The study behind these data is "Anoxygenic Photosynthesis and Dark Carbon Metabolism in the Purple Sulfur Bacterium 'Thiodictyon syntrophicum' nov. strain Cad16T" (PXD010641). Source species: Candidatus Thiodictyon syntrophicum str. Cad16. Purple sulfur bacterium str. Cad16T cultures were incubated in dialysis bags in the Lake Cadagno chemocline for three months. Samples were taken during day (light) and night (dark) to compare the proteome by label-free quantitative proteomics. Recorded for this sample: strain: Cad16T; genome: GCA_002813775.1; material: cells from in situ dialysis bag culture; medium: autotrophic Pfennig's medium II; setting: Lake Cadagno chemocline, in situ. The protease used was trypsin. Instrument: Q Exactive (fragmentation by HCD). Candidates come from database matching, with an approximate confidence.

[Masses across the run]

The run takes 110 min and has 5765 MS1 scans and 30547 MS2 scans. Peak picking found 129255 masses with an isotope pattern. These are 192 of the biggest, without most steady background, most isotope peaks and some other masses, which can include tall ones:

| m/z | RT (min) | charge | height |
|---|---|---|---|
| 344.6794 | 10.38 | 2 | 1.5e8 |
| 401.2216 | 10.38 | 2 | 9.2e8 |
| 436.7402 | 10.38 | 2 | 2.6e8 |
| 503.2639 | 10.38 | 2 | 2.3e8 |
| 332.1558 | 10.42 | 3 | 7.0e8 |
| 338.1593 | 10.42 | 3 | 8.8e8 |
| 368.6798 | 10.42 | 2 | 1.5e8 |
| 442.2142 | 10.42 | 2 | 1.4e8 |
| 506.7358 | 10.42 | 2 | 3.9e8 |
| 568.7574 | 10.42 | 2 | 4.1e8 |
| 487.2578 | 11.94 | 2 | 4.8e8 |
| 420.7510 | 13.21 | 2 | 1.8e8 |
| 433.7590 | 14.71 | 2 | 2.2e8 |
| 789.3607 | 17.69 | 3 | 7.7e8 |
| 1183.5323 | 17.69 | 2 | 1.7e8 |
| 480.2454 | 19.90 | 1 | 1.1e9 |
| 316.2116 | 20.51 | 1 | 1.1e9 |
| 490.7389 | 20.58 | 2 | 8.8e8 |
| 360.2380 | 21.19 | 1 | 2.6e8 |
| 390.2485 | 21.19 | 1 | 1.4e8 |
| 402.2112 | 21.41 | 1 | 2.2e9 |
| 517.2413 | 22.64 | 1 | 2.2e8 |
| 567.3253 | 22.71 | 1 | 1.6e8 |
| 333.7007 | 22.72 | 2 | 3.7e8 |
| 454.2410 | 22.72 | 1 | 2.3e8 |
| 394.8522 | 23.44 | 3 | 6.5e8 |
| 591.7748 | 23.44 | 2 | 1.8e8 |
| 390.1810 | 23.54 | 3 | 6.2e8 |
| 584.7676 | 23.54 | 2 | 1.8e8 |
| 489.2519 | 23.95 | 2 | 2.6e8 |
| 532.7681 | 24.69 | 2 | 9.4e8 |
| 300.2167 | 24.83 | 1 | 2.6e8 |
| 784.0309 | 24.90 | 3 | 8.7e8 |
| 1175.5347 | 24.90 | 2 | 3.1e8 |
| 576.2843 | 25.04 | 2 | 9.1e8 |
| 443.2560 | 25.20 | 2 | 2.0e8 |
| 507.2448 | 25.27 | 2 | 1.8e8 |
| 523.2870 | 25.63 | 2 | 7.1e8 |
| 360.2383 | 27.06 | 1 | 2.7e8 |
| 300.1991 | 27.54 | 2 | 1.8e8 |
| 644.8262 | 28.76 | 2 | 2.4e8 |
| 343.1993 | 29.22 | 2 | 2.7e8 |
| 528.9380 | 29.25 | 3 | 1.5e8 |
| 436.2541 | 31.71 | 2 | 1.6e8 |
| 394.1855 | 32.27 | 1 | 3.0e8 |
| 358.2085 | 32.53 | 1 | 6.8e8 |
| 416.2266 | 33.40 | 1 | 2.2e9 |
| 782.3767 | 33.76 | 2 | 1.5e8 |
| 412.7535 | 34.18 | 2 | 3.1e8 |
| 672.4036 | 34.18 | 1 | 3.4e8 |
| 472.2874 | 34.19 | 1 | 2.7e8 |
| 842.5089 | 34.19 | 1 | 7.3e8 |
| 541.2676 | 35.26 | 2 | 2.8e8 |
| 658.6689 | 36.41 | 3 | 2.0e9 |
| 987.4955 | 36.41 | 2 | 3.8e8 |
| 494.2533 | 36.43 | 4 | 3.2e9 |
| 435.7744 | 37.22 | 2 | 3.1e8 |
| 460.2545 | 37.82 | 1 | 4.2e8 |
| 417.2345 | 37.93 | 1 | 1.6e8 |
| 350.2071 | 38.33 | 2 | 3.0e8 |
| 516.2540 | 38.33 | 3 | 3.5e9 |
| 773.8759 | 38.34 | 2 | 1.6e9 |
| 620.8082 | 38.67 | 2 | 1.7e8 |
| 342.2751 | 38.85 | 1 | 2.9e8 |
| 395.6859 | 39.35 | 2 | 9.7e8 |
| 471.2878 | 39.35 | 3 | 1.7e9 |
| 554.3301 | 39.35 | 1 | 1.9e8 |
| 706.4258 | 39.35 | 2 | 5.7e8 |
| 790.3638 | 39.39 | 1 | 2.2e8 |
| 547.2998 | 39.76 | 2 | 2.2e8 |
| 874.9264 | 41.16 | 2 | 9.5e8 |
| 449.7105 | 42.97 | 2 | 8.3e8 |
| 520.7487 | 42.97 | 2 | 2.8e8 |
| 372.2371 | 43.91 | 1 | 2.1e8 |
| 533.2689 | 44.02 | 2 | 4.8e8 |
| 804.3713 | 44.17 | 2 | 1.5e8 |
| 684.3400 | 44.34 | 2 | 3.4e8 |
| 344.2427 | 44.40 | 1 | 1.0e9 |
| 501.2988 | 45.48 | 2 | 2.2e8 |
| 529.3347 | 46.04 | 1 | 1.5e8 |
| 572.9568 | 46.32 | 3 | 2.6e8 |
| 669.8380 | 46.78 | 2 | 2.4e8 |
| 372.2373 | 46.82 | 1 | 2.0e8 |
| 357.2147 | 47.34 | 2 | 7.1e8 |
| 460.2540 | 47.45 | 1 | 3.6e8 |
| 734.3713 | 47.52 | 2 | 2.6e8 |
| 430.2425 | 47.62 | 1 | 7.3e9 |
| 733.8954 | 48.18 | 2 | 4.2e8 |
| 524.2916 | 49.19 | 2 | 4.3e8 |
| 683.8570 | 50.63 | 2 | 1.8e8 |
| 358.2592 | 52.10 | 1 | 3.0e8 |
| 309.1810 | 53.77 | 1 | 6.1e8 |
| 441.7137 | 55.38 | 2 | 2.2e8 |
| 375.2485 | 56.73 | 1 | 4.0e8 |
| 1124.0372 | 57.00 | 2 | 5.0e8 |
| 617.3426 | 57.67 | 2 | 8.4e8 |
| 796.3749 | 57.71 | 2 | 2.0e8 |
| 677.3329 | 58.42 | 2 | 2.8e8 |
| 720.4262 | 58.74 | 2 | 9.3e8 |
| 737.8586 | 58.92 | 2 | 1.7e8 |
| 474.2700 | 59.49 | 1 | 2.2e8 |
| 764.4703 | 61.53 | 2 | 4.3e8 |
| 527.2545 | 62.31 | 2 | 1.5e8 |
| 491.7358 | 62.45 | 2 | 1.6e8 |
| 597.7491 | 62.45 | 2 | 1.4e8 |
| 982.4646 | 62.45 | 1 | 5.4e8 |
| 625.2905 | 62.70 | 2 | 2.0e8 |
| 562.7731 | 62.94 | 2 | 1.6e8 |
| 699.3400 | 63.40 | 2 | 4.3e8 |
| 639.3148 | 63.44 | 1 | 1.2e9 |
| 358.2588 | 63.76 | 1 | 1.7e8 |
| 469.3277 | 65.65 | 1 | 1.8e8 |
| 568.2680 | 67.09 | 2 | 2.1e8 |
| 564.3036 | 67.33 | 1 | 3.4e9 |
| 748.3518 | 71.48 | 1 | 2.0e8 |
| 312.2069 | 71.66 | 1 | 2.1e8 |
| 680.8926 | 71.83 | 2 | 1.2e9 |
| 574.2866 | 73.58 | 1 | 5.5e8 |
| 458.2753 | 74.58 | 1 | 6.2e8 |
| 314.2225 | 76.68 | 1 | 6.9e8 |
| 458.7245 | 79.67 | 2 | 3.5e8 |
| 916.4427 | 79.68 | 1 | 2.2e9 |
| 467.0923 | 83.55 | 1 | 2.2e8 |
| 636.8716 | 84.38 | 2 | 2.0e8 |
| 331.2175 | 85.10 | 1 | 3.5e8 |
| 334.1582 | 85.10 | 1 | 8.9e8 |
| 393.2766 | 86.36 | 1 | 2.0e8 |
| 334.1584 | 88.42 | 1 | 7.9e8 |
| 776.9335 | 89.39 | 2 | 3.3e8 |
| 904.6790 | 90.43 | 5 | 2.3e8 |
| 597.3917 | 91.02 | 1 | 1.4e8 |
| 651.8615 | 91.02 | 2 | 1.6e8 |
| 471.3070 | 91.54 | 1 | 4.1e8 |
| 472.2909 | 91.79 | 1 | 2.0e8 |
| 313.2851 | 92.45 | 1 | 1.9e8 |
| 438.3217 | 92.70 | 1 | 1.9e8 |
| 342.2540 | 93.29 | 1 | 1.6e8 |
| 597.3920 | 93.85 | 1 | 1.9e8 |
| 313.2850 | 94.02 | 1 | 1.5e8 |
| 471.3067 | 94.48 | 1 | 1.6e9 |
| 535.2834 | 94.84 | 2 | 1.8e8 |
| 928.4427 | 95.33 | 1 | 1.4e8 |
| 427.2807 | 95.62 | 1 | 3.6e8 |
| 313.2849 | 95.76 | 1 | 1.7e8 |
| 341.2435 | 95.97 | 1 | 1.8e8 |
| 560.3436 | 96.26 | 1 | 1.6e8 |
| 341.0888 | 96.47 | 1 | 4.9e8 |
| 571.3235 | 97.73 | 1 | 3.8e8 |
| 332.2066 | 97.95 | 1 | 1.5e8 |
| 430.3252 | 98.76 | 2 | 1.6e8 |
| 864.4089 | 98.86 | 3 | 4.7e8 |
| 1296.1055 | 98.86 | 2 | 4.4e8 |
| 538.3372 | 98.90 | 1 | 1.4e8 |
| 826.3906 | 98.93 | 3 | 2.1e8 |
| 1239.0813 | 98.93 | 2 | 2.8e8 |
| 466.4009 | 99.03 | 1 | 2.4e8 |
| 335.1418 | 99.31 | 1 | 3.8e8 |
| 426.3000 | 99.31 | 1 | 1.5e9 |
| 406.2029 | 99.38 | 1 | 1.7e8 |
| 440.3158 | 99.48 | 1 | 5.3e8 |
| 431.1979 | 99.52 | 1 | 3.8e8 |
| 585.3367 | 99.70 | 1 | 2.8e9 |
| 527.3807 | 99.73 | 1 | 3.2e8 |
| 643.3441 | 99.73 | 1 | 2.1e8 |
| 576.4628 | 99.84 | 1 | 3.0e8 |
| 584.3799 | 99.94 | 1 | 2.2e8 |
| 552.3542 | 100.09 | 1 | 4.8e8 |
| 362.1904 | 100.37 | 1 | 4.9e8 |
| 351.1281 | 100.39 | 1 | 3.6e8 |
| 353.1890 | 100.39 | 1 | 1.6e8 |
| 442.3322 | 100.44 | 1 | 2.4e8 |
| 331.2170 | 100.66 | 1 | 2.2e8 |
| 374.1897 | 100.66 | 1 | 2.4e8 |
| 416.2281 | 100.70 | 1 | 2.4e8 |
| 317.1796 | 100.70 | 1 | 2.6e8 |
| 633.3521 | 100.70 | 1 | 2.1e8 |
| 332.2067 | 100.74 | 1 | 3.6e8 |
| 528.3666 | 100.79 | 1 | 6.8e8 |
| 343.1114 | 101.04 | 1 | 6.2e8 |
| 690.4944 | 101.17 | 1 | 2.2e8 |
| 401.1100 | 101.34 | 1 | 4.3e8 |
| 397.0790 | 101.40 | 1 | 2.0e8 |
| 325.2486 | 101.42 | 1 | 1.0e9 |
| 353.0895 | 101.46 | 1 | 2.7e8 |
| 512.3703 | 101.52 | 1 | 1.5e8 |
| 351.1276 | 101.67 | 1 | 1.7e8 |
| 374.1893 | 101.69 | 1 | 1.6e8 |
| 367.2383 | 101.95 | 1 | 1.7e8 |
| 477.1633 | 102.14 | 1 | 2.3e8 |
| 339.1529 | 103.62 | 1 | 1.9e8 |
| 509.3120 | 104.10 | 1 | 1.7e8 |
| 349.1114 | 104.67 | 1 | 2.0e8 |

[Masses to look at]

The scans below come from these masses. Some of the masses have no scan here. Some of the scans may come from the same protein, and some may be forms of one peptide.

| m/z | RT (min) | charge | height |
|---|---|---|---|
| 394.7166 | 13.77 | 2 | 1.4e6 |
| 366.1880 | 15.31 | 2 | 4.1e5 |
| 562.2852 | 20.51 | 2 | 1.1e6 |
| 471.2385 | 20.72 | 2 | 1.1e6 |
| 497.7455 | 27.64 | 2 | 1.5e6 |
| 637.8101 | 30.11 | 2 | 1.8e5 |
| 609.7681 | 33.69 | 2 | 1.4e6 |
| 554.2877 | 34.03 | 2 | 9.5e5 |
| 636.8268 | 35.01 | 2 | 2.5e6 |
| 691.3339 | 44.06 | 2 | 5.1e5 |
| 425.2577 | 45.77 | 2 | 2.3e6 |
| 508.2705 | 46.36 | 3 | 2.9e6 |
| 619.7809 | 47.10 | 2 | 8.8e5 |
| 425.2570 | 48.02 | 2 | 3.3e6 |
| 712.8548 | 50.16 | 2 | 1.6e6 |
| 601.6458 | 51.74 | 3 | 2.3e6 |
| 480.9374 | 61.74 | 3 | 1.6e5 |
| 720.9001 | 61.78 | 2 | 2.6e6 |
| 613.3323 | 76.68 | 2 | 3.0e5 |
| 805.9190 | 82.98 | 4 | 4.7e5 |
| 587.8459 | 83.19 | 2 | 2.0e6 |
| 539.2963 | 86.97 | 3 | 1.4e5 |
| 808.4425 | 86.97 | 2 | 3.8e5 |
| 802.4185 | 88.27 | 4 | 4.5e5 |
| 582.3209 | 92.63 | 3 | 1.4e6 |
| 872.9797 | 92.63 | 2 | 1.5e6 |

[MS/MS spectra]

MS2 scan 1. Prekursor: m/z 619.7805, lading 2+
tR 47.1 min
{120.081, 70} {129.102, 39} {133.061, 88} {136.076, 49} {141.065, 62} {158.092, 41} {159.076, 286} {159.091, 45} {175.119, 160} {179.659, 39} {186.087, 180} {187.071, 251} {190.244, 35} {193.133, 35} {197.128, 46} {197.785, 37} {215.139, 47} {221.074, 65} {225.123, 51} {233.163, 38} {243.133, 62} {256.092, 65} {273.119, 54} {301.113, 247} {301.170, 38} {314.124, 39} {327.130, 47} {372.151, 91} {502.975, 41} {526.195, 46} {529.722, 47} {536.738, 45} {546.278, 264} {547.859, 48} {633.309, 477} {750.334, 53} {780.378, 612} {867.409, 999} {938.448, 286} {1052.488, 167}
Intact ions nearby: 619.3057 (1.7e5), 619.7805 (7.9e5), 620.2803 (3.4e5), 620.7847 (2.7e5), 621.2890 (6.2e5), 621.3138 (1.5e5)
Peak assignments: 120.081 is immonium F; 158.092 is y1-NH3; 159.076 is a2; 159.091 is immonium W; 175.119 is y1; 186.087 is internal-AN; 187.071 is b2; 273.119 is a3; 301.113 is b3; 372.151 is b4; 546.278 is y4; 633.309 is y5; 780.378 is y6; 867.409 is y7; 938.448 is y8; 1052.488 is y9
Best candidate: DANASFSGWQR [0.99]
Source protein: OmpA-like domain-containing protein (THSYN_09905, A0A2K8U6Q7, Candidatus Thiodictyon)

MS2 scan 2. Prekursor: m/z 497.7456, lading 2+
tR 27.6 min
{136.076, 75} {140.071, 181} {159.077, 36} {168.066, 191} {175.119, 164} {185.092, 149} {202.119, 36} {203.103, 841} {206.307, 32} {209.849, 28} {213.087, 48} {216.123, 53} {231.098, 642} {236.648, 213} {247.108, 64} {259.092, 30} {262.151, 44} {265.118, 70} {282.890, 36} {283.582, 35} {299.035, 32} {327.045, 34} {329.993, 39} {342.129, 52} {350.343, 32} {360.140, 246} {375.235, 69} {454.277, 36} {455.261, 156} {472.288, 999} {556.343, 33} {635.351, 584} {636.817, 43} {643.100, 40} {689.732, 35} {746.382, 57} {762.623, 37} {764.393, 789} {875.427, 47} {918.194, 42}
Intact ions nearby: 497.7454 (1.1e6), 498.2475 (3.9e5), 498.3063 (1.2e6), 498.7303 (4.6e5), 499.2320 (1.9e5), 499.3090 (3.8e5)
Peak assignments: 136.076 is immonium Y; 175.119 is y1; 203.103 is a2; 213.087 is b2-H2O; 231.098 is b2; 236.648 is y4(2+); 259.092 is internal-EE; 262.151 is y2; 342.129 is b3-H2O; 360.140 is b3; 375.235 is y3; 454.277 is y4-H2O; 455.261 is y4-NH3; 472.288 is y4; 635.351 is y5; 746.382 is y6-H2O; 764.393 is y6; 875.427 is y7-H2O
Best candidate: TEEYPLSR [0.99]
Source protein: OmpA-like domain-containing protein (THSYN_09905, A0A2K8U6Q7, Candidatus Thiodictyon)

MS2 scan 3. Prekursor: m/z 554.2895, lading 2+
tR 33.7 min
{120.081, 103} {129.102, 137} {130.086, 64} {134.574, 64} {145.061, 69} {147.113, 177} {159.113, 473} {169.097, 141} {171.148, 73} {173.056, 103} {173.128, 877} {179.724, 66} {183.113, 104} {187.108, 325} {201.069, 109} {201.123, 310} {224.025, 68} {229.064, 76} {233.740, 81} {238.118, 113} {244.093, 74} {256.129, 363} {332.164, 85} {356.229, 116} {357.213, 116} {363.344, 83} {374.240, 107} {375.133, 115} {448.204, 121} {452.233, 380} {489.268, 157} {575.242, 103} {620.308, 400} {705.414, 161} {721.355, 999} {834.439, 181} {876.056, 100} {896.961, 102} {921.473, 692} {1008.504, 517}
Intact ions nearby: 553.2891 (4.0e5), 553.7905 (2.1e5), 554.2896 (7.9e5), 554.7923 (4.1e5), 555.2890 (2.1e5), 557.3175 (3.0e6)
Peak assignments: 129.102 is y1-H2O; 130.086 is y1-NH3; 147.113 is y1; 159.113 is a2; 169.097 is b2-H2O; 173.128 is internal-SL-CO; 183.113 is internal-SL-H2O; 187.108 is b2; 201.123 is internal-SL; 244.093 is internal-DQ; 256.129 is b3-H2O; 356.229 is y3-H2O; 357.213 is y3-NH3; 374.240 is y3; 375.133 is internal-MDQ; 452.233 is y8-H2O(2+); 489.268 is y4; 620.308 is y5; 721.355 is y6; 834.439 is y7; 921.473 is y8; 1008.504 is y9
Best candidate: VSSLTMDQVK [0.99]
Source protein: OmpA-like domain-containing protein (THSYN_09905, A0A2K8U6Q7, Candidatus Thiodictyon)

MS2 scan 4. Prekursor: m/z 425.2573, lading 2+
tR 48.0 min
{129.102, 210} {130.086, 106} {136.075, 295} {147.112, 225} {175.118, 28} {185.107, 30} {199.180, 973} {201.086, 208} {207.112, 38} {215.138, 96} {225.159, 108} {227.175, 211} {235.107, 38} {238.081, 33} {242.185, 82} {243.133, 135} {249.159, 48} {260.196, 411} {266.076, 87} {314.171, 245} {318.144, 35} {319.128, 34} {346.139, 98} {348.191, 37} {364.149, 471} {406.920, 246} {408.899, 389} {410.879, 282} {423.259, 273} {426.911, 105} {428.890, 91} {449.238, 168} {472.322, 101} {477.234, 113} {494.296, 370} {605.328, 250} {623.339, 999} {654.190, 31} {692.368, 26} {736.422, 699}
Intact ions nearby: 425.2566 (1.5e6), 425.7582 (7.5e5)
Peak assignments: 129.102 is y1-H2O; 130.086 is y1-NH3; 136.075 is immonium Y; 147.112 is y1; 199.180 is a2; 201.086 is internal-EA; 207.112 is internal-AY-CO; 215.138 is internal-LE-CO; 227.175 is b2; 235.107 is internal-AY; 242.185 is y2-H2O; 243.133 is internal-LE; 260.196 is y2; 314.171 is internal-LEA; 346.139 is internal-EAY-H2O; 348.191 is internal-AYL; 364.149 is internal-EAY; 423.259 is y3; 477.234 is internal-LEAY; 494.296 is y4; 605.328 is y5-H2O; 623.339 is y5; 736.422 is y6
Best candidate: ILEAYLK [0.65] or LIEAYLK [0.35]
Source protein: OmpA-like domain-containing protein (THSYN_09905, A0A2K8U6Q7, Candidatus Thiodictyon)

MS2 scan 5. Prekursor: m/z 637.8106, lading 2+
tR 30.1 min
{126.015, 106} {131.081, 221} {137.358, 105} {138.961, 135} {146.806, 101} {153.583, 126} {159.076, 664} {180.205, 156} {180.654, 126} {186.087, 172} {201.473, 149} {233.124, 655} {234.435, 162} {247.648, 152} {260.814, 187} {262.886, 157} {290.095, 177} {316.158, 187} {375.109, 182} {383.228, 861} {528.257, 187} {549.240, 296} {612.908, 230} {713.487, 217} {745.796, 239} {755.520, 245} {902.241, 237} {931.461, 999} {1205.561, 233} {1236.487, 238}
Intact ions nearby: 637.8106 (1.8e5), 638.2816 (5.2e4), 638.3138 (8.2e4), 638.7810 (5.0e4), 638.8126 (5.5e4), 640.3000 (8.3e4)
Peak assignments: 131.081 is a2; 159.076 is b2; 186.087 is internal-GAG; 383.228 is y4; 549.240 is internal-PEGAGH; 931.461 is y10
Best candidate: SAGQPEGAGHPPGL [0.60]
Source protein: Efflux pump membrane transporter (THSYN_14130, A0A2K8U8R3, Candidatus Thiodictyon), if the peptide is right

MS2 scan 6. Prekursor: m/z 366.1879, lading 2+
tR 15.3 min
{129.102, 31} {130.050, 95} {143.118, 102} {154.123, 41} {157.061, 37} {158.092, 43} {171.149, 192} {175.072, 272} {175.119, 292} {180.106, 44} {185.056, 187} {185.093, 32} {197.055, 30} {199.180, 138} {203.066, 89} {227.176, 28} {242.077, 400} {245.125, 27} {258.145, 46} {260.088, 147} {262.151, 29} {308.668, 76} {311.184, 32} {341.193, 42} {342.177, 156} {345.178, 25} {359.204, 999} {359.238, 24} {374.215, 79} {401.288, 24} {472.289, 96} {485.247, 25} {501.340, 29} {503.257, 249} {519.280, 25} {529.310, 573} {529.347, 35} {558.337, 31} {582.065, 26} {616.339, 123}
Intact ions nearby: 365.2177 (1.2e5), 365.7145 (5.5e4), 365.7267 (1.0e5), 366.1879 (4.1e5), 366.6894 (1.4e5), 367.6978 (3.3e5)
Peak assignments: 158.092 is y1-NH3; 175.072 is a2; 175.119 is y1; 185.056 is b2-H2O; 185.093 is internal-PS; 203.066 is b2; 242.077 is b3-H2O; 245.125 is y2-NH3; 258.145 is internal-SGL; 260.088 is b3; 262.151 is y2; 341.193 is y3-H2O; 342.177 is y3-NH3; 359.204 is y3; 472.289 is y4; 529.310 is y5; 616.339 is y6
Best candidate: DSGLPSR [0.99]
Source protein: OmpA-like domain-containing protein (THSYN_09905, A0A2K8U6Q7, Candidatus Thiodictyon)

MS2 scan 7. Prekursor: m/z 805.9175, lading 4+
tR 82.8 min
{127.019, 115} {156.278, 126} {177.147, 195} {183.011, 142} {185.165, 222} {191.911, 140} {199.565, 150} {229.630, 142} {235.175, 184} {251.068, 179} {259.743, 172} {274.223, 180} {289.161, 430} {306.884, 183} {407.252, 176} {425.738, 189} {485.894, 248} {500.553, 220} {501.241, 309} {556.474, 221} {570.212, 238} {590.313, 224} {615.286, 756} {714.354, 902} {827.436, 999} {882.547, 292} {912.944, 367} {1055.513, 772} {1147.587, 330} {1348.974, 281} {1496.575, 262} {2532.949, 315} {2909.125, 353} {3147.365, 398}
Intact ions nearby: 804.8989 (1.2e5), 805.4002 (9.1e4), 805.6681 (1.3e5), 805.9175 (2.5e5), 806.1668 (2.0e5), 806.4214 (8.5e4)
Peak assignments: 289.161 is y2; 501.241 is y4; 615.286 is y5; 714.354 is y6; 827.436 is y7; 912.944 is b17(2+); 1055.513 is b20(2+); 1147.587 is b22(2+)
Best candidate: LAAIGDM[Oxidation]TSDRNEHIIALDGIAVIVNPDNR with an M+1 precursor [0.90]
Source protein: OmpA-like domain-containing protein (THSYN_09905, A0A2K8U6Q7, Candidatus Thiodictyon)

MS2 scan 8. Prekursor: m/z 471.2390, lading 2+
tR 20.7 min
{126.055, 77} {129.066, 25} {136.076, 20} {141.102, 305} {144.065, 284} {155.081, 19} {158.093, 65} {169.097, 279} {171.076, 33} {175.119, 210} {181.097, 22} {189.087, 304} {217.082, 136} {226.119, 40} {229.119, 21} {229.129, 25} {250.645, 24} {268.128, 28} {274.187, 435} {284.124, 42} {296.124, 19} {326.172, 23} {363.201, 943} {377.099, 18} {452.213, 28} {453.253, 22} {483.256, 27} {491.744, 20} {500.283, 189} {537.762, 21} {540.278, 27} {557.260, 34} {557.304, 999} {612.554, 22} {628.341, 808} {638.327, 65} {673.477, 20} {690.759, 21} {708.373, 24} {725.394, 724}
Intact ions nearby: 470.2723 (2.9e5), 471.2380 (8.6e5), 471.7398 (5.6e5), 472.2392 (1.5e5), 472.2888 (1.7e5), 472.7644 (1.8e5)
Peak assignments: 129.066 is internal-AG; 141.102 is internal-PA-CO; 155.081 is internal-GP; 158.093 is y1-NH3; 169.097 is internal-PA; 175.119 is y1; 189.087 is a2; 217.082 is b2; 226.119 is internal-PAG; 229.119 is internal-EV; 250.645 is y4(2+); 274.187 is y2; 284.124 is internal-GPE; 296.124 is b3-H2O; 326.172 is internal-PEV; 363.201 is y7(2+); 452.213 is internal-PAGPE; 483.256 is y4-NH3; 500.283 is y4; 540.278 is y5-NH3; 557.304 is y5; 628.341 is y6; 708.373 is y7-NH3; 725.394 is y7
Best candidate: DTPAGPEVR [0.99]
Source protein: OmpA-like domain-containing protein (THSYN_09905, A0A2K8U6Q7, Candidatus Thiodictyon)

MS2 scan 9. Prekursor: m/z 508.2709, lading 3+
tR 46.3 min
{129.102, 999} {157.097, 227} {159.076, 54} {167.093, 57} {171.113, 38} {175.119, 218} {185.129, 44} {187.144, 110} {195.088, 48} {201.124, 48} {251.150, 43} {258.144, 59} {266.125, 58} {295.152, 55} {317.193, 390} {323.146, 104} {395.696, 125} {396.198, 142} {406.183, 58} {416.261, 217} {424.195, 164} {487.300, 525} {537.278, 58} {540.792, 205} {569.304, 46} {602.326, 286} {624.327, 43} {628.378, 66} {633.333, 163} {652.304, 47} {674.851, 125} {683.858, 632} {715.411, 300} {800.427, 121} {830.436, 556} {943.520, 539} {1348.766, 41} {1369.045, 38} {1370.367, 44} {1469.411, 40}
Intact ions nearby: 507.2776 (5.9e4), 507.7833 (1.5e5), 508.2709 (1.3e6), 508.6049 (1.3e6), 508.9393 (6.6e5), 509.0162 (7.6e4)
Peak assignments: 129.102 is a2; 157.097 is b2; 159.076 is internal-TG; 167.093 is internal-GH-CO; 171.113 is internal-AV; 175.119 is y1; 195.088 is internal-GH; 201.124 is internal-VT; 251.150 is internal-HL; 258.144 is b3; 266.125 is internal-AGH; 317.193 is y3; 323.146 is internal-GAGH; 395.696 is b9-H2O(2+); 416.261 is y4; 487.300 is y5; 540.792 is y10(2+); 569.304 is y11(2+); 602.326 is y6; 624.327 is y13-H2O(2+); 633.333 is y13(2+); 674.851 is b15(2+); 683.858 is y14(2+); 715.411 is y7; 830.436 is y8; 943.520 is y9
Best candidate: GVTGAGHLDLDAVAAR [0.99]
Source protein: Tryptophan synthase alpha chain (trpA, A0A2K8U713, Candidatus Thiodictyon)

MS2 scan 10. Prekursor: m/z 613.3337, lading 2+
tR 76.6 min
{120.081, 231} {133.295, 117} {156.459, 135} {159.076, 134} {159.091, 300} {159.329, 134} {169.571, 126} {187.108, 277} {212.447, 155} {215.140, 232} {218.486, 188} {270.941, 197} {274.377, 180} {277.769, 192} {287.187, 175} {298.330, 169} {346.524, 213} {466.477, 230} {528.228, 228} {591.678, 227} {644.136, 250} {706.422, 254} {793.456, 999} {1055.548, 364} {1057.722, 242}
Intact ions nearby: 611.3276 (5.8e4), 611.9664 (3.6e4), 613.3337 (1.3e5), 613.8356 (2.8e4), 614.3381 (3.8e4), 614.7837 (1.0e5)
Peak assignments: 120.081 is immonium F; 706.422 is y6; 793.456 is y7; 1055.548 is y9
Best candidate: LGDFSYALLAR [0.75]
Source protein: Response regulator receiver protein (THSYN_11570, A0A2K8U7K6, Candidatus Thiodictyon), if the peptide is right

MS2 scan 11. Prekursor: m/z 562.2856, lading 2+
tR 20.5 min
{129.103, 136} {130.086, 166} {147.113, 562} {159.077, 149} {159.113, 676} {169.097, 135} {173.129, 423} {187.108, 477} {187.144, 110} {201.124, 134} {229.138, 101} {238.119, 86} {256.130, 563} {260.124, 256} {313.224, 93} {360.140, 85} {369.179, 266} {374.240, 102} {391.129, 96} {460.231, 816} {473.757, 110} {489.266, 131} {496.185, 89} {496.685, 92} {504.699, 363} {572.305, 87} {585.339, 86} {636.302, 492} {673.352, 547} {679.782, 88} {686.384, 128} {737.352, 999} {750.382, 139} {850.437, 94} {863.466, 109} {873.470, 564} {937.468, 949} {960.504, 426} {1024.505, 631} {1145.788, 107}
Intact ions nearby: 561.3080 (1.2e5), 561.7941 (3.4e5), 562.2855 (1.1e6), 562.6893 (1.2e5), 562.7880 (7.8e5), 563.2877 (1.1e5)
Compared with scan 3, this peptide measures about 15.99 Da heavier. The peaks in common include that scan's b2, y1, y3 and y4. Moved by the same mass: that scan's y5 to 636.302, y6 to 737.352, y7 to 850.437, y8 to 937.468, y9 to 1024.505.
Peak assignments: 129.103 is y1-H2O; 130.086 is y1-NH3; 147.113 is y1; 159.113 is a2; 169.097 is b2-H2O; 173.129 is internal-SL-CO; 187.108 is b2; 201.124 is internal-SL; 256.130 is b3-H2O; 369.179 is y6(2+); 374.240 is y3; 391.129 is internal-M[Oxidation]DQ; 460.231 is y8-H2O(2+); 489.266 is y4; 572.305 is y5-CH4SO; 636.302 is y5; 673.352 is y6-CH4SO; 737.352 is y6; 850.437 is y7; 873.470 is y8-CH4SO; 937.468 is y8; 960.504 is y9-CH4SO; 1024.505 is y9
Best candidate: VSSLTM[Oxidation]DQVK [0.99]
Source protein: OmpA-like domain-containing protein (THSYN_09905, A0A2K8U6Q7, Candidatus Thiodictyon)

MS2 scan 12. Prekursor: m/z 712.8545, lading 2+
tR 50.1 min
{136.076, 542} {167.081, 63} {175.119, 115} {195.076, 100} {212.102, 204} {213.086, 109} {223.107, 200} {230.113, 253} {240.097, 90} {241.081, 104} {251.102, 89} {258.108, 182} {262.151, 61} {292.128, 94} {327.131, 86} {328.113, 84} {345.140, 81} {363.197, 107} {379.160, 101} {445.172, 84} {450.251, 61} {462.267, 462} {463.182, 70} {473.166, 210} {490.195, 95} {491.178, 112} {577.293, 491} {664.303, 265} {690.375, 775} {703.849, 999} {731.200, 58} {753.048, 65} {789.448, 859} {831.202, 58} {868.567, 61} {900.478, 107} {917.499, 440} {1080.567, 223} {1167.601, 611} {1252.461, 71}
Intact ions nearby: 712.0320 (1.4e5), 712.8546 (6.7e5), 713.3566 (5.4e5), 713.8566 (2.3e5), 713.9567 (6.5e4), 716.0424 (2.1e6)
Peak assignments: 136.076 is immonium Y; 175.119 is y1; 223.107 is internal-SY-CO; 230.113 is a2; 240.097 is b2-H2O; 241.081 is b2-NH3; 251.102 is internal-SY; 258.108 is b2; 262.151 is y2; 292.128 is internal-YQ; 327.131 is b3-H2O; 328.113 is b3-NH3; 345.140 is b3; 363.197 is y3; 379.160 is internal-SYQ; 450.251 is y8-H2O(2+); 462.267 is y4; 490.195 is b4-H2O; 491.178 is b4-NH3; 577.293 is y5; 690.375 is y6; 703.849 is parent-H2O(2+); 789.448 is y7; 900.478 is y8-NH3; 917.499 is y8; 1080.567 is y9; 1167.601 is y10
Best candidate: QESYQVLDVTSR [0.99]
Source protein: OmpA-like domain-containing protein (THSYN_09905, A0A2K8U6Q7, Candidatus Thiodictyon)

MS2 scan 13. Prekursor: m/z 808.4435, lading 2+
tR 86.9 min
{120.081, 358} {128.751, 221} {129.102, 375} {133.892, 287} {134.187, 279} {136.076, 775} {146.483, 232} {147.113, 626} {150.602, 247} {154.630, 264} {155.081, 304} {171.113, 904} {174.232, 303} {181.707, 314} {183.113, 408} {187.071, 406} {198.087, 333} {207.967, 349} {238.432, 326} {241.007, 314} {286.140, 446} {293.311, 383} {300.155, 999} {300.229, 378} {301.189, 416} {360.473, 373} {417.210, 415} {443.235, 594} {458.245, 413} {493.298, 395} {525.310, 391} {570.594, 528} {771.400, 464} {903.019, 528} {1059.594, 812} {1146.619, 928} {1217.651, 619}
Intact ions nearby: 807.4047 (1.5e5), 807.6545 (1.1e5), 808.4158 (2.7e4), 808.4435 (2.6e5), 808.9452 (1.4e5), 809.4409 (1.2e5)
Peak assignments: 120.081 is immonium F; 129.102 is y1-H2O; 136.076 is immonium Y; 147.113 is y1; 171.113 is b2; 286.140 is internal-GEV; 300.155 is b3; 1059.594 is y9; 1146.619 is y10; 1217.651 is y11
Best candidate: IGEVASGFVYYVALK [0.90]
Source protein: Tryptophan synthase alpha chain (trpA, A0A2K8U713, Candidatus Thiodictyon)

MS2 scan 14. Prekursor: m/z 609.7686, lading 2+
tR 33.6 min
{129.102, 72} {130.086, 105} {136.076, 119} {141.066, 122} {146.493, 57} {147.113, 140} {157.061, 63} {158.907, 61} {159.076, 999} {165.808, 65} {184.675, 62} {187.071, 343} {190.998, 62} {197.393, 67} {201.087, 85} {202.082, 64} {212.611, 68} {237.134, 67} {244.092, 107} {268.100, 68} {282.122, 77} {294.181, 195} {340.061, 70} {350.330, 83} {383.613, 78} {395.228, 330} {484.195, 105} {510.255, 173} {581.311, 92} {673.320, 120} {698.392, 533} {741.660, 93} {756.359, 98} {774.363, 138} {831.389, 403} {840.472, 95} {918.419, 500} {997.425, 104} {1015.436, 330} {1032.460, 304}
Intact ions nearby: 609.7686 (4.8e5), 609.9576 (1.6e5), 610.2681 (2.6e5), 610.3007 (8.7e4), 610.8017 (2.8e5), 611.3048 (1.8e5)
Peak assignments: 129.102 is y1-H2O; 130.086 is y1-NH3; 136.076 is immonium Y; 147.113 is y1; 159.076 is a2; 187.071 is b2; 202.082 is internal-NS; 294.181 is y2; 395.228 is y3; 510.255 is y4; 673.320 is y5; 756.359 is y6-H2O; 774.363 is y6; 831.389 is y7; 918.419 is y8; 1015.436 is y9-NH3; 1032.460 is y9
Best candidate: DANSGTYDTFK [0.99]
Source protein: OmpA-like domain-containing protein (THSYN_09905, A0A2K8U6Q7, Candidatus Thiodictyon)

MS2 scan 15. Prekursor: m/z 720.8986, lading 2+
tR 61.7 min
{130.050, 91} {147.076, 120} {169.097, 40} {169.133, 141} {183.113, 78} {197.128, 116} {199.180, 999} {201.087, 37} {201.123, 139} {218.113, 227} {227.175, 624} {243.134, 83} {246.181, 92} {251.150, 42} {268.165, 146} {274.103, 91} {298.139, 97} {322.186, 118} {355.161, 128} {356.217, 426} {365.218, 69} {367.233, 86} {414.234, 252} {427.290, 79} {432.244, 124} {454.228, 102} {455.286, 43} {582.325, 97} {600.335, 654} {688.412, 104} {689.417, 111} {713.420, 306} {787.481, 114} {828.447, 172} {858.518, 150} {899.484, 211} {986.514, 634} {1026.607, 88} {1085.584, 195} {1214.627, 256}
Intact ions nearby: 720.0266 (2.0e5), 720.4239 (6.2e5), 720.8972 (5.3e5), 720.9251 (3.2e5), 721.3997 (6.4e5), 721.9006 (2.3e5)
Peak assignments: 169.097 is internal-PA; 199.180 is a2; 227.175 is b2; 243.134 is internal-IE; 246.181 is y2; 274.103 is internal-SAD; 355.161 is internal-PAGE; 356.217 is b3; 414.234 is y4-H2O; 427.290 is a4; 432.244 is y4; 454.228 is internal-PAGEV; 455.286 is b4; 582.325 is y6-H2O; 600.335 is y6; 713.420 is y7; 828.447 is y8; 899.484 is y9; 986.514 is y10; 1085.584 is y11; 1214.627 is y12
Best candidate: LIEVSADLPAGEVK [0.99]
Source protein: Uncharacterized protein (THSYN_14795, A0A2K8U936, Candidatus Thiodictyon)
Apparently also in the isolation window: LHAPVAVVAPAPVAQ (2+), giving 147.076 is y1; 218.113 is y2; 251.150 is b2; 322.186 is b3; 688.412 is b7; 787.481 is b8; 858.518 is b9; 1026.607 is b11

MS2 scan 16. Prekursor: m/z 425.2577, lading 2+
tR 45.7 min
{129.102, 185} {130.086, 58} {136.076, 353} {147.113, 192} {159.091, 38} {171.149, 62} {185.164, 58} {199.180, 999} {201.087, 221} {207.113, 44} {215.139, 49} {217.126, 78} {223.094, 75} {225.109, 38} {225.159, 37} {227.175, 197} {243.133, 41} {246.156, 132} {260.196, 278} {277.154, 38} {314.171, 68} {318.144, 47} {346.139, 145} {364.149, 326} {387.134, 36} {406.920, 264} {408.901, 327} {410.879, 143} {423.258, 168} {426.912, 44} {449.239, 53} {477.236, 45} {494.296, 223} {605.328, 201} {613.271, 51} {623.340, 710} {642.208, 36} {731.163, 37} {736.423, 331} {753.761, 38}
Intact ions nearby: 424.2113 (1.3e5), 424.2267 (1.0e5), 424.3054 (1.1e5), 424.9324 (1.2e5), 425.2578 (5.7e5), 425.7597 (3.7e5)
Peak assignments: 129.102 is y1-H2O; 130.086 is y1-NH3; 136.076 is immonium Y; 147.113 is y1; 199.180 is a2; 201.087 is internal-EA; 215.139 is internal-LE-CO; 227.175 is b2; 243.133 is internal-LE; 260.196 is y2; 277.154 is internal-YL; 314.171 is internal-LEA; 346.139 is internal-EAY-H2O; 364.149 is internal-EAY; 423.258 is y3; 477.236 is internal-LEAY; 494.296 is y4; 605.328 is y5-H2O; 623.340 is y5; 736.423 is y6
Best candidate: ILEAYLK [0.65] or LIEAYLK [0.35]
Source protein: OmpA-like domain-containing protein (THSYN_09905, A0A2K8U6Q7, Candidatus Thiodictyon)

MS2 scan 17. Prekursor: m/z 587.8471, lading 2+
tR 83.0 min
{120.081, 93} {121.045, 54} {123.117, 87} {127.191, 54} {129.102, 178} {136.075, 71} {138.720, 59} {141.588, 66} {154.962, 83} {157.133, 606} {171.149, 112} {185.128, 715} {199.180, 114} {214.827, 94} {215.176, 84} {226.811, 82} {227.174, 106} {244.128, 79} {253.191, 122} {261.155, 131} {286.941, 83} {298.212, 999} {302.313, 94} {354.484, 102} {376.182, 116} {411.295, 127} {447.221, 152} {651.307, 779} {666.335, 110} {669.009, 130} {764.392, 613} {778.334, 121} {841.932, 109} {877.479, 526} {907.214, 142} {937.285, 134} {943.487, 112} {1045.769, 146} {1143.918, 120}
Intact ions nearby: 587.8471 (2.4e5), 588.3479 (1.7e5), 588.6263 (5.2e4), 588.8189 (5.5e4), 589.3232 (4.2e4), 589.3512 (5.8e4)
Peak assignments: 120.081 is immonium F; 129.102 is y1-H2O; 157.133 is a2; 185.128 is b2; 199.180 is internal-LL-CO; 227.174 is internal-LL; 244.128 is y2-NH3; 261.155 is y2; 298.212 is b3; 376.182 is y3; 411.295 is b4; 447.221 is y4; 651.307 is y6; 764.392 is y7; 877.479 is y8
Best candidate: ALLLLGFADNK [0.99]
Source protein: OmpA-like domain-containing protein (THSYN_09905, A0A2K8U6Q7, Candidatus Thiodictyon)

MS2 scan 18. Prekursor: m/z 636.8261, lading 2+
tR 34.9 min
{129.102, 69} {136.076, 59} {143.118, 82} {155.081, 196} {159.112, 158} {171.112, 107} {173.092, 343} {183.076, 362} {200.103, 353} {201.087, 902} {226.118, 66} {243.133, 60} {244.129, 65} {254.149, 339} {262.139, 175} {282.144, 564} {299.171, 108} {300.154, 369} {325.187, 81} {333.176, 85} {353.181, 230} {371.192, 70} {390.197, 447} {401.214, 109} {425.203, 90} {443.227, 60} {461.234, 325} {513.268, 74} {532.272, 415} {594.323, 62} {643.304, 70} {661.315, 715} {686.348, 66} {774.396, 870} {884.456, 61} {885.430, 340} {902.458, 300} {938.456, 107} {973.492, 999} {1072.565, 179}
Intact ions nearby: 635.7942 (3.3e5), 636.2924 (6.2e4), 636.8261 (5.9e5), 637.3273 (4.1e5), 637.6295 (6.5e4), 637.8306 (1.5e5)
Peak assignments: 129.102 is y1-H2O; 143.118 is internal-AV-CO; 171.112 is internal-AV; 173.092 is a2; 183.076 is b2-H2O; 200.103 is internal-AQ; 201.087 is b2; 243.133 is internal-LE; 244.129 is y2-H2O; 262.139 is y2; 282.144 is b3-H2O; 299.171 is internal-VAQ; 300.154 is b3; 333.176 is y3; 353.181 is b4-H2O; 371.192 is b4; 390.197 is y4; 443.227 is y5-H2O; 461.234 is y5; 532.272 is y6; 594.323 is b6-H2O; 643.304 is y7-H2O; 661.315 is y7; 774.396 is y8; 885.430 is y9-NH3; 902.458 is y9; 973.492 is y10; 1072.565 is y11
Best candidate: EAVAQLEAAGADK [0.99]
Source protein: Uncharacterized protein (THSYN_14795, A0A2K8U936, Candidatus Thiodictyon)

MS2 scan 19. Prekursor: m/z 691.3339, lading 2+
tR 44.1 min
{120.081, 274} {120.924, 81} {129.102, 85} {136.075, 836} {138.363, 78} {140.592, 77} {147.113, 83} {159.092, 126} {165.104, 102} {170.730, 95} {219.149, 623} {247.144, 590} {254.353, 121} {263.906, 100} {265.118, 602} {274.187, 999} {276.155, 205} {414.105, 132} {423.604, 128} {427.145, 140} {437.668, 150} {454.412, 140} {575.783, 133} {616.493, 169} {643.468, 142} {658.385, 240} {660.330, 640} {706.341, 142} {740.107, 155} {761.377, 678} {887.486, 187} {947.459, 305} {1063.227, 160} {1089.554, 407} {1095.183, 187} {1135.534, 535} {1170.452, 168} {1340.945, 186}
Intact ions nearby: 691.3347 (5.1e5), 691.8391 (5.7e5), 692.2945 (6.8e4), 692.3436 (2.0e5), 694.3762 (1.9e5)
Peak assignments: 136.075 is immonium Y; 265.118 is a2; 274.187 is y2; 658.385 is y6; 887.486 is y8; 1089.554 is y10
Best candidate: YEDSTQLVGDVR [0.65]
Source protein: OmpA-like domain-containing protein (THSYN_09905, A0A2K8U6Q7, Candidatus Thiodictyon), if the peptide is right

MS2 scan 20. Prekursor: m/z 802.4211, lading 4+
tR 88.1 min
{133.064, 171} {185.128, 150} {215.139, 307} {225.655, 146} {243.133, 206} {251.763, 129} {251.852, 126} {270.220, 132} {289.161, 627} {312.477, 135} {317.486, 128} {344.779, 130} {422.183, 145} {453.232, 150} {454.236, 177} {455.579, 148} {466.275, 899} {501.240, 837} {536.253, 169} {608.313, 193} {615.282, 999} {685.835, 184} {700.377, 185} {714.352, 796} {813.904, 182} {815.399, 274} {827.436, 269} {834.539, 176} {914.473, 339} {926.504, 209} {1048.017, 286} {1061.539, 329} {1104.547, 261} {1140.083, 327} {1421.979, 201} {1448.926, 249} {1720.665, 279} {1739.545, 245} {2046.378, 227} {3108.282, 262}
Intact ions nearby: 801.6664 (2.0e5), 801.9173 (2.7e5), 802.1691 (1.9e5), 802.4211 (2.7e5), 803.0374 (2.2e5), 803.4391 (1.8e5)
Peak assignments: 185.128 is b2; 289.161 is y2; 501.240 is y4; 615.282 is y5; 714.352 is y6; 827.436 is y7; 926.504 is y8; 1048.017 is b20(2+); 1104.547 is b21(2+)
Best candidate: LAAIGDMTSDRN[Deamidated]EHIIALDGIAVIVNPDNR with an M+2 precursor [0.75] or LAAIGDMTSDRNEHIIALDGIAVIVNPDNR with an M+3 precursor [0.15]
Source protein: OmpA-like domain-containing protein (THSYN_09905, A0A2K8U6Q7, Candidatus Thiodictyon)

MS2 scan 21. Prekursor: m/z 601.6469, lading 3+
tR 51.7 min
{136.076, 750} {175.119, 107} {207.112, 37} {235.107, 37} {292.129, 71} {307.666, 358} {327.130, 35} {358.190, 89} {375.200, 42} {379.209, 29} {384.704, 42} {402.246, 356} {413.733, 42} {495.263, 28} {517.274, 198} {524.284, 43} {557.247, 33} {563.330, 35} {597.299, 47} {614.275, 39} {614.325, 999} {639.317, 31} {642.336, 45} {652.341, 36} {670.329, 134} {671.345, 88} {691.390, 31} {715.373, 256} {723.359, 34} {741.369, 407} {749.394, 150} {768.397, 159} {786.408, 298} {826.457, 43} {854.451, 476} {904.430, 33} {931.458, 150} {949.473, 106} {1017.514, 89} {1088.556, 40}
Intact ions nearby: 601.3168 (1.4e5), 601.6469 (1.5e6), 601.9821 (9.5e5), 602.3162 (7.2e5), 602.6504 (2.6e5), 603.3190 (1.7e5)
Peak assignments: 136.076 is immonium Y; 175.119 is y1; 207.112 is internal-YA-CO; 235.107 is internal-YA; 292.129 is b2; 307.666 is y5(2+); 327.130 is internal-PDN; 358.190 is y6(2+); 379.209 is internal-AHGL; 384.704 is y7-H2O(2+); 402.246 is y3; 517.274 is y4; 557.247 is b5; 597.299 is y5-NH3; 614.325 is y5; 642.336 is a6; 670.329 is b6; 715.373 is y6; 723.359 is b7-H2O; 741.369 is b7; 768.397 is y7-H2O; 786.408 is y7; 826.457 is a8; 854.451 is b8; 931.458 is y8-H2O; 949.473 is y8; 1017.514 is b9; 1088.556 is b10
Best candidate: YQAHGLAIYATPDNLR [0.99]
Source protein: Uncharacterized protein (THSYN_14795, A0A2K8U936, Candidatus Thiodictyon)

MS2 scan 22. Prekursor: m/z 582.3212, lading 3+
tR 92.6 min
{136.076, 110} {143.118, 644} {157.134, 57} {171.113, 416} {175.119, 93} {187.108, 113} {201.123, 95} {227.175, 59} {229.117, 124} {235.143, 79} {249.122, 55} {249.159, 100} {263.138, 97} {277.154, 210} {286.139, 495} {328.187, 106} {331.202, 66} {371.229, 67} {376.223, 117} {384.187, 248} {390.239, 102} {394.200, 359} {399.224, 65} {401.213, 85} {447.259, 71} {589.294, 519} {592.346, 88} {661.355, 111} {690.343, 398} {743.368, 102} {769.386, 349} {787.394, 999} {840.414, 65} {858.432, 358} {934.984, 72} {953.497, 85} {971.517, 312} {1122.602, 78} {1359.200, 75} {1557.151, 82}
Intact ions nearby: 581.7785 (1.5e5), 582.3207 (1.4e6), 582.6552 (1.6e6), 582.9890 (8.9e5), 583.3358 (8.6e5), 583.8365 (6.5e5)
Peak assignments: 136.076 is immonium Y; 143.118 is a2; 171.113 is b2; 175.119 is y1; 201.123 is internal-LD-CO; 227.175 is internal-LL; 229.117 is internal-LD; 235.143 is internal-VY-CO; 249.159 is internal-YL-CO; 263.138 is internal-VY; 277.154 is internal-YL; 286.139 is b3; 328.187 is internal-DLV; 371.229 is a4; 376.223 is internal-LVY; 384.187 is y3-NH3; 390.239 is internal-YLL; 394.200 is y7(2+); 399.224 is b4; 401.213 is y3; 589.294 is y5; 661.355 is b6; 690.343 is y6; 769.386 is y7-H2O; 787.394 is y7; 840.414 is y8-H2O; 858.432 is y8; 953.497 is y9-H2O; 971.517 is y9
Best candidate: GLDLVYLLAPTSTPER [0.99]
Source protein: Tryptophan synthase alpha chain (trpA, A0A2K8U713, Candidatus Thiodictyon)

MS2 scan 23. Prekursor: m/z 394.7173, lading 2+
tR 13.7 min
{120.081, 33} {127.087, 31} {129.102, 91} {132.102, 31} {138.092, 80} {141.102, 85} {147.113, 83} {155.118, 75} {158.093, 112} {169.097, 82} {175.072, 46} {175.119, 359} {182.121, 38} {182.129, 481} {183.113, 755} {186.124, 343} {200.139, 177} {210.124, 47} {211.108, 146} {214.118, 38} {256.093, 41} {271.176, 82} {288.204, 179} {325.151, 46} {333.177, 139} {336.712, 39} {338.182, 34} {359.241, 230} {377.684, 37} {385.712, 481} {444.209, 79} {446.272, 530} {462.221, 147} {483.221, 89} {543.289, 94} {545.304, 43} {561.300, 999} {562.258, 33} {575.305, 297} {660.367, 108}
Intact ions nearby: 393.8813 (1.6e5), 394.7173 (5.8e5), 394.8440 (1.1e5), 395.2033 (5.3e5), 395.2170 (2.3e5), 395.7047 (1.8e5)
Peak assignments: 158.093 is y1-NH3; 175.119 is y1; 200.139 is a2; 210.124 is b2-H2O; 211.108 is b2-NH3; 271.176 is y2-NH3; 288.204 is y2; 325.151 is b3-H2O; 359.241 is y3; 385.712 is parent-H2O(2+); 446.272 is y4; 483.221 is b5-H2O; 543.289 is y5-H2O; 561.300 is y5; 660.367 is y6
Best candidate: QVDSALR [0.99]
Source protein: Uncharacterized protein (THSYN_14795, A0A2K8U936, Candidatus Thiodictyon)

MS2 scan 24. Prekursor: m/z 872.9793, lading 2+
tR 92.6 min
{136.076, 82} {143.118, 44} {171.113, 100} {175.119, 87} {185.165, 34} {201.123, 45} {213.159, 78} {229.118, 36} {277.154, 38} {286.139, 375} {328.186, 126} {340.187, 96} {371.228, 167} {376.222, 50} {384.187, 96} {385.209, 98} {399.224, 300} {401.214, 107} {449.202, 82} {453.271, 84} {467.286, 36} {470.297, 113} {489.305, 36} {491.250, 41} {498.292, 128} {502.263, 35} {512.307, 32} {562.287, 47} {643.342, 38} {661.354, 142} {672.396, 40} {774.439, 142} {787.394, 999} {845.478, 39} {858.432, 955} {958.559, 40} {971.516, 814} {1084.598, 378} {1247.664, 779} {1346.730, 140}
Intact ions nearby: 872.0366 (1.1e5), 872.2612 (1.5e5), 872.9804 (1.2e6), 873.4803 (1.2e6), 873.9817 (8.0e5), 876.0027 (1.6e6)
The same neutral mass as scan 22, at another charge and at about the same time. Shared peaks include scan 22's b3, b4, b6, y1, y3, y7, y8 and y9.
Peak assignments: 136.076 is immonium Y; 143.118 is a2; 171.113 is b2; 175.119 is y1; 185.165 is internal-LV-CO; 201.123 is internal-LD-CO; 213.159 is internal-LV; 229.118 is internal-LD; 277.154 is internal-YL; 286.139 is b3; 328.186 is internal-DLV; 371.228 is a4; 376.222 is internal-LVY; 384.187 is y3-NH3; 399.224 is b4; 401.214 is y3; 470.297 is a5; 489.305 is internal-LVYL; 491.250 is internal-DLVY; 498.292 is b5; 502.263 is y4; 643.342 is b6-H2O; 661.354 is b6; 774.439 is b7; 787.394 is y7; 858.432 is y8; 958.559 is b9; 971.516 is y9; 1084.598 is y10; 1247.664 is y11; 1346.730 is y12
Best candidate: GLDLVYLLAPTSTPER [0.99]
Source protein: Tryptophan synthase alpha chain (trpA, A0A2K8U713, Candidatus Thiodictyon)

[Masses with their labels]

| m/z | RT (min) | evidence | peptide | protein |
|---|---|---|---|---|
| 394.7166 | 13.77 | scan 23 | QVDSALR | Uncharacterized protein (A0A2K8U936) |
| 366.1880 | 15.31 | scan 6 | DSGLPSR | OmpA-like domain-containing protein (A0A2K8U6Q7) |
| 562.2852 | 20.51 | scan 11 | VSSLTM[Oxidation]DQVK | OmpA-like domain-containing protein (A0A2K8U6Q7) |
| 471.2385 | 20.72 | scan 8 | DTPAGPEVR | OmpA-like domain-containing protein (A0A2K8U6Q7) |
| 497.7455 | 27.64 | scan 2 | TEEYPLSR | OmpA-like domain-containing protein (A0A2K8U6Q7) |
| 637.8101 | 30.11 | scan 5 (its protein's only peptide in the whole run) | SAGQPEGAGHPPGL (uncertain) | Efflux pump membrane transporter (A0A2K8U8R3), if the peptide is right (rests on one peptide) |
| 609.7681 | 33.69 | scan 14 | DANSGTYDTFK | OmpA-like domain-containing protein (A0A2K8U6Q7) |
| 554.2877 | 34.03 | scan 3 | VSSLTMDQVK | OmpA-like domain-containing protein (A0A2K8U6Q7) |
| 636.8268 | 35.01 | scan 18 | EAVAQLEAAGADK | Uncharacterized protein (A0A2K8U936) |
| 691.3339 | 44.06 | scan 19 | YEDSTQLVGDVR (uncertain) | OmpA-like domain-containing protein (A0A2K8U6Q7), if the peptide is right |
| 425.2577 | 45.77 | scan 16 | ILEAYLK (I or L uncertain) | OmpA-like domain-containing protein (A0A2K8U6Q7) |
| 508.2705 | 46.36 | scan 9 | GVTGAGHLDLDAVAAR | trpA |
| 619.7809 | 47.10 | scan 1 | DANASFSGWQR | OmpA-like domain-containing protein (A0A2K8U6Q7) |
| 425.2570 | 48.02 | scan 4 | ILEAYLK (I or L uncertain) | OmpA-like domain-containing protein (A0A2K8U6Q7) |
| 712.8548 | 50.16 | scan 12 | QESYQVLDVTSR | OmpA-like domain-containing protein (A0A2K8U6Q7) |
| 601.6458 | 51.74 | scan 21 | YQAHGLAIYATPDNLR | Uncharacterized protein (A0A2K8U936) |
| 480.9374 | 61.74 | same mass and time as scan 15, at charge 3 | LIEVSADLPAGEVK | Uncharacterized protein (A0A2K8U936) |
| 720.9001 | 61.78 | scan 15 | LIEVSADLPAGEVK | Uncharacterized protein (A0A2K8U936) |
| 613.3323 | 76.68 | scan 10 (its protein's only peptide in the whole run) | LGDFSYALLAR (uncertain) | Response regulator receiver protein (A0A2K8U7K6), if the peptide is right (rests on one peptide) |
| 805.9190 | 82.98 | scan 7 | LAAIGDM[Oxidation]TSDRNEHIIALDGIAVIVNPDNR with an M+1 precursor | OmpA-like domain-containing protein (A0A2K8U6Q7) |
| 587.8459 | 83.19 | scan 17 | ALLLLGFADNK | OmpA-like domain-containing protein (A0A2K8U6Q7) |
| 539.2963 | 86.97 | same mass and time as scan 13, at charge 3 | IGEVASGFVYYVALK | trpA |
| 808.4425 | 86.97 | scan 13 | IGEVASGFVYYVALK | trpA |
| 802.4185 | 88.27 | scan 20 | LAAIGDMTSDRN[Deamidated]EHIIALDGIAVIVNPDNR with an M+2 precursor (uncertain) | OmpA-like domain-containing protein (A0A2K8U6Q7) |
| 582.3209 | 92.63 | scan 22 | GLDLVYLLAPTSTPER | trpA |
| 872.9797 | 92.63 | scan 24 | GLDLVYLLAPTSTPER | trpA |

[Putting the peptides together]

- Scans 1, 2, 3, 4, 6, 7, 8, 11, 12, 14, 16, 17 and 20: 10 peptides of OmpA-like domain-containing protein (THSYN_09905, A0A2K8U6Q7, Candidatus Thiodictyon). These scans cover residues 23-31, 46-52, 55-65, 78-96, 133-172, 198-208, 277-284 and 410-420 of its 482 residues. Scan 19 may belong here too.
- Scans 9, 13, 22 and 24: 3 peptides of Tryptophan synthase alpha chain (trpA, A0A2K8U713, Candidatus Thiodictyon). These scans cover residues 147-162 and 166-196 of its 271 residues.
- Scans 15, 18, 21 and 23: 4 peptides of Uncharacterized protein (THSYN_14795, A0A2K8U936, Candidatus Thiodictyon). These scans cover residues 50-62, 84-99, 144-157 and 199-205 of its 373 residues.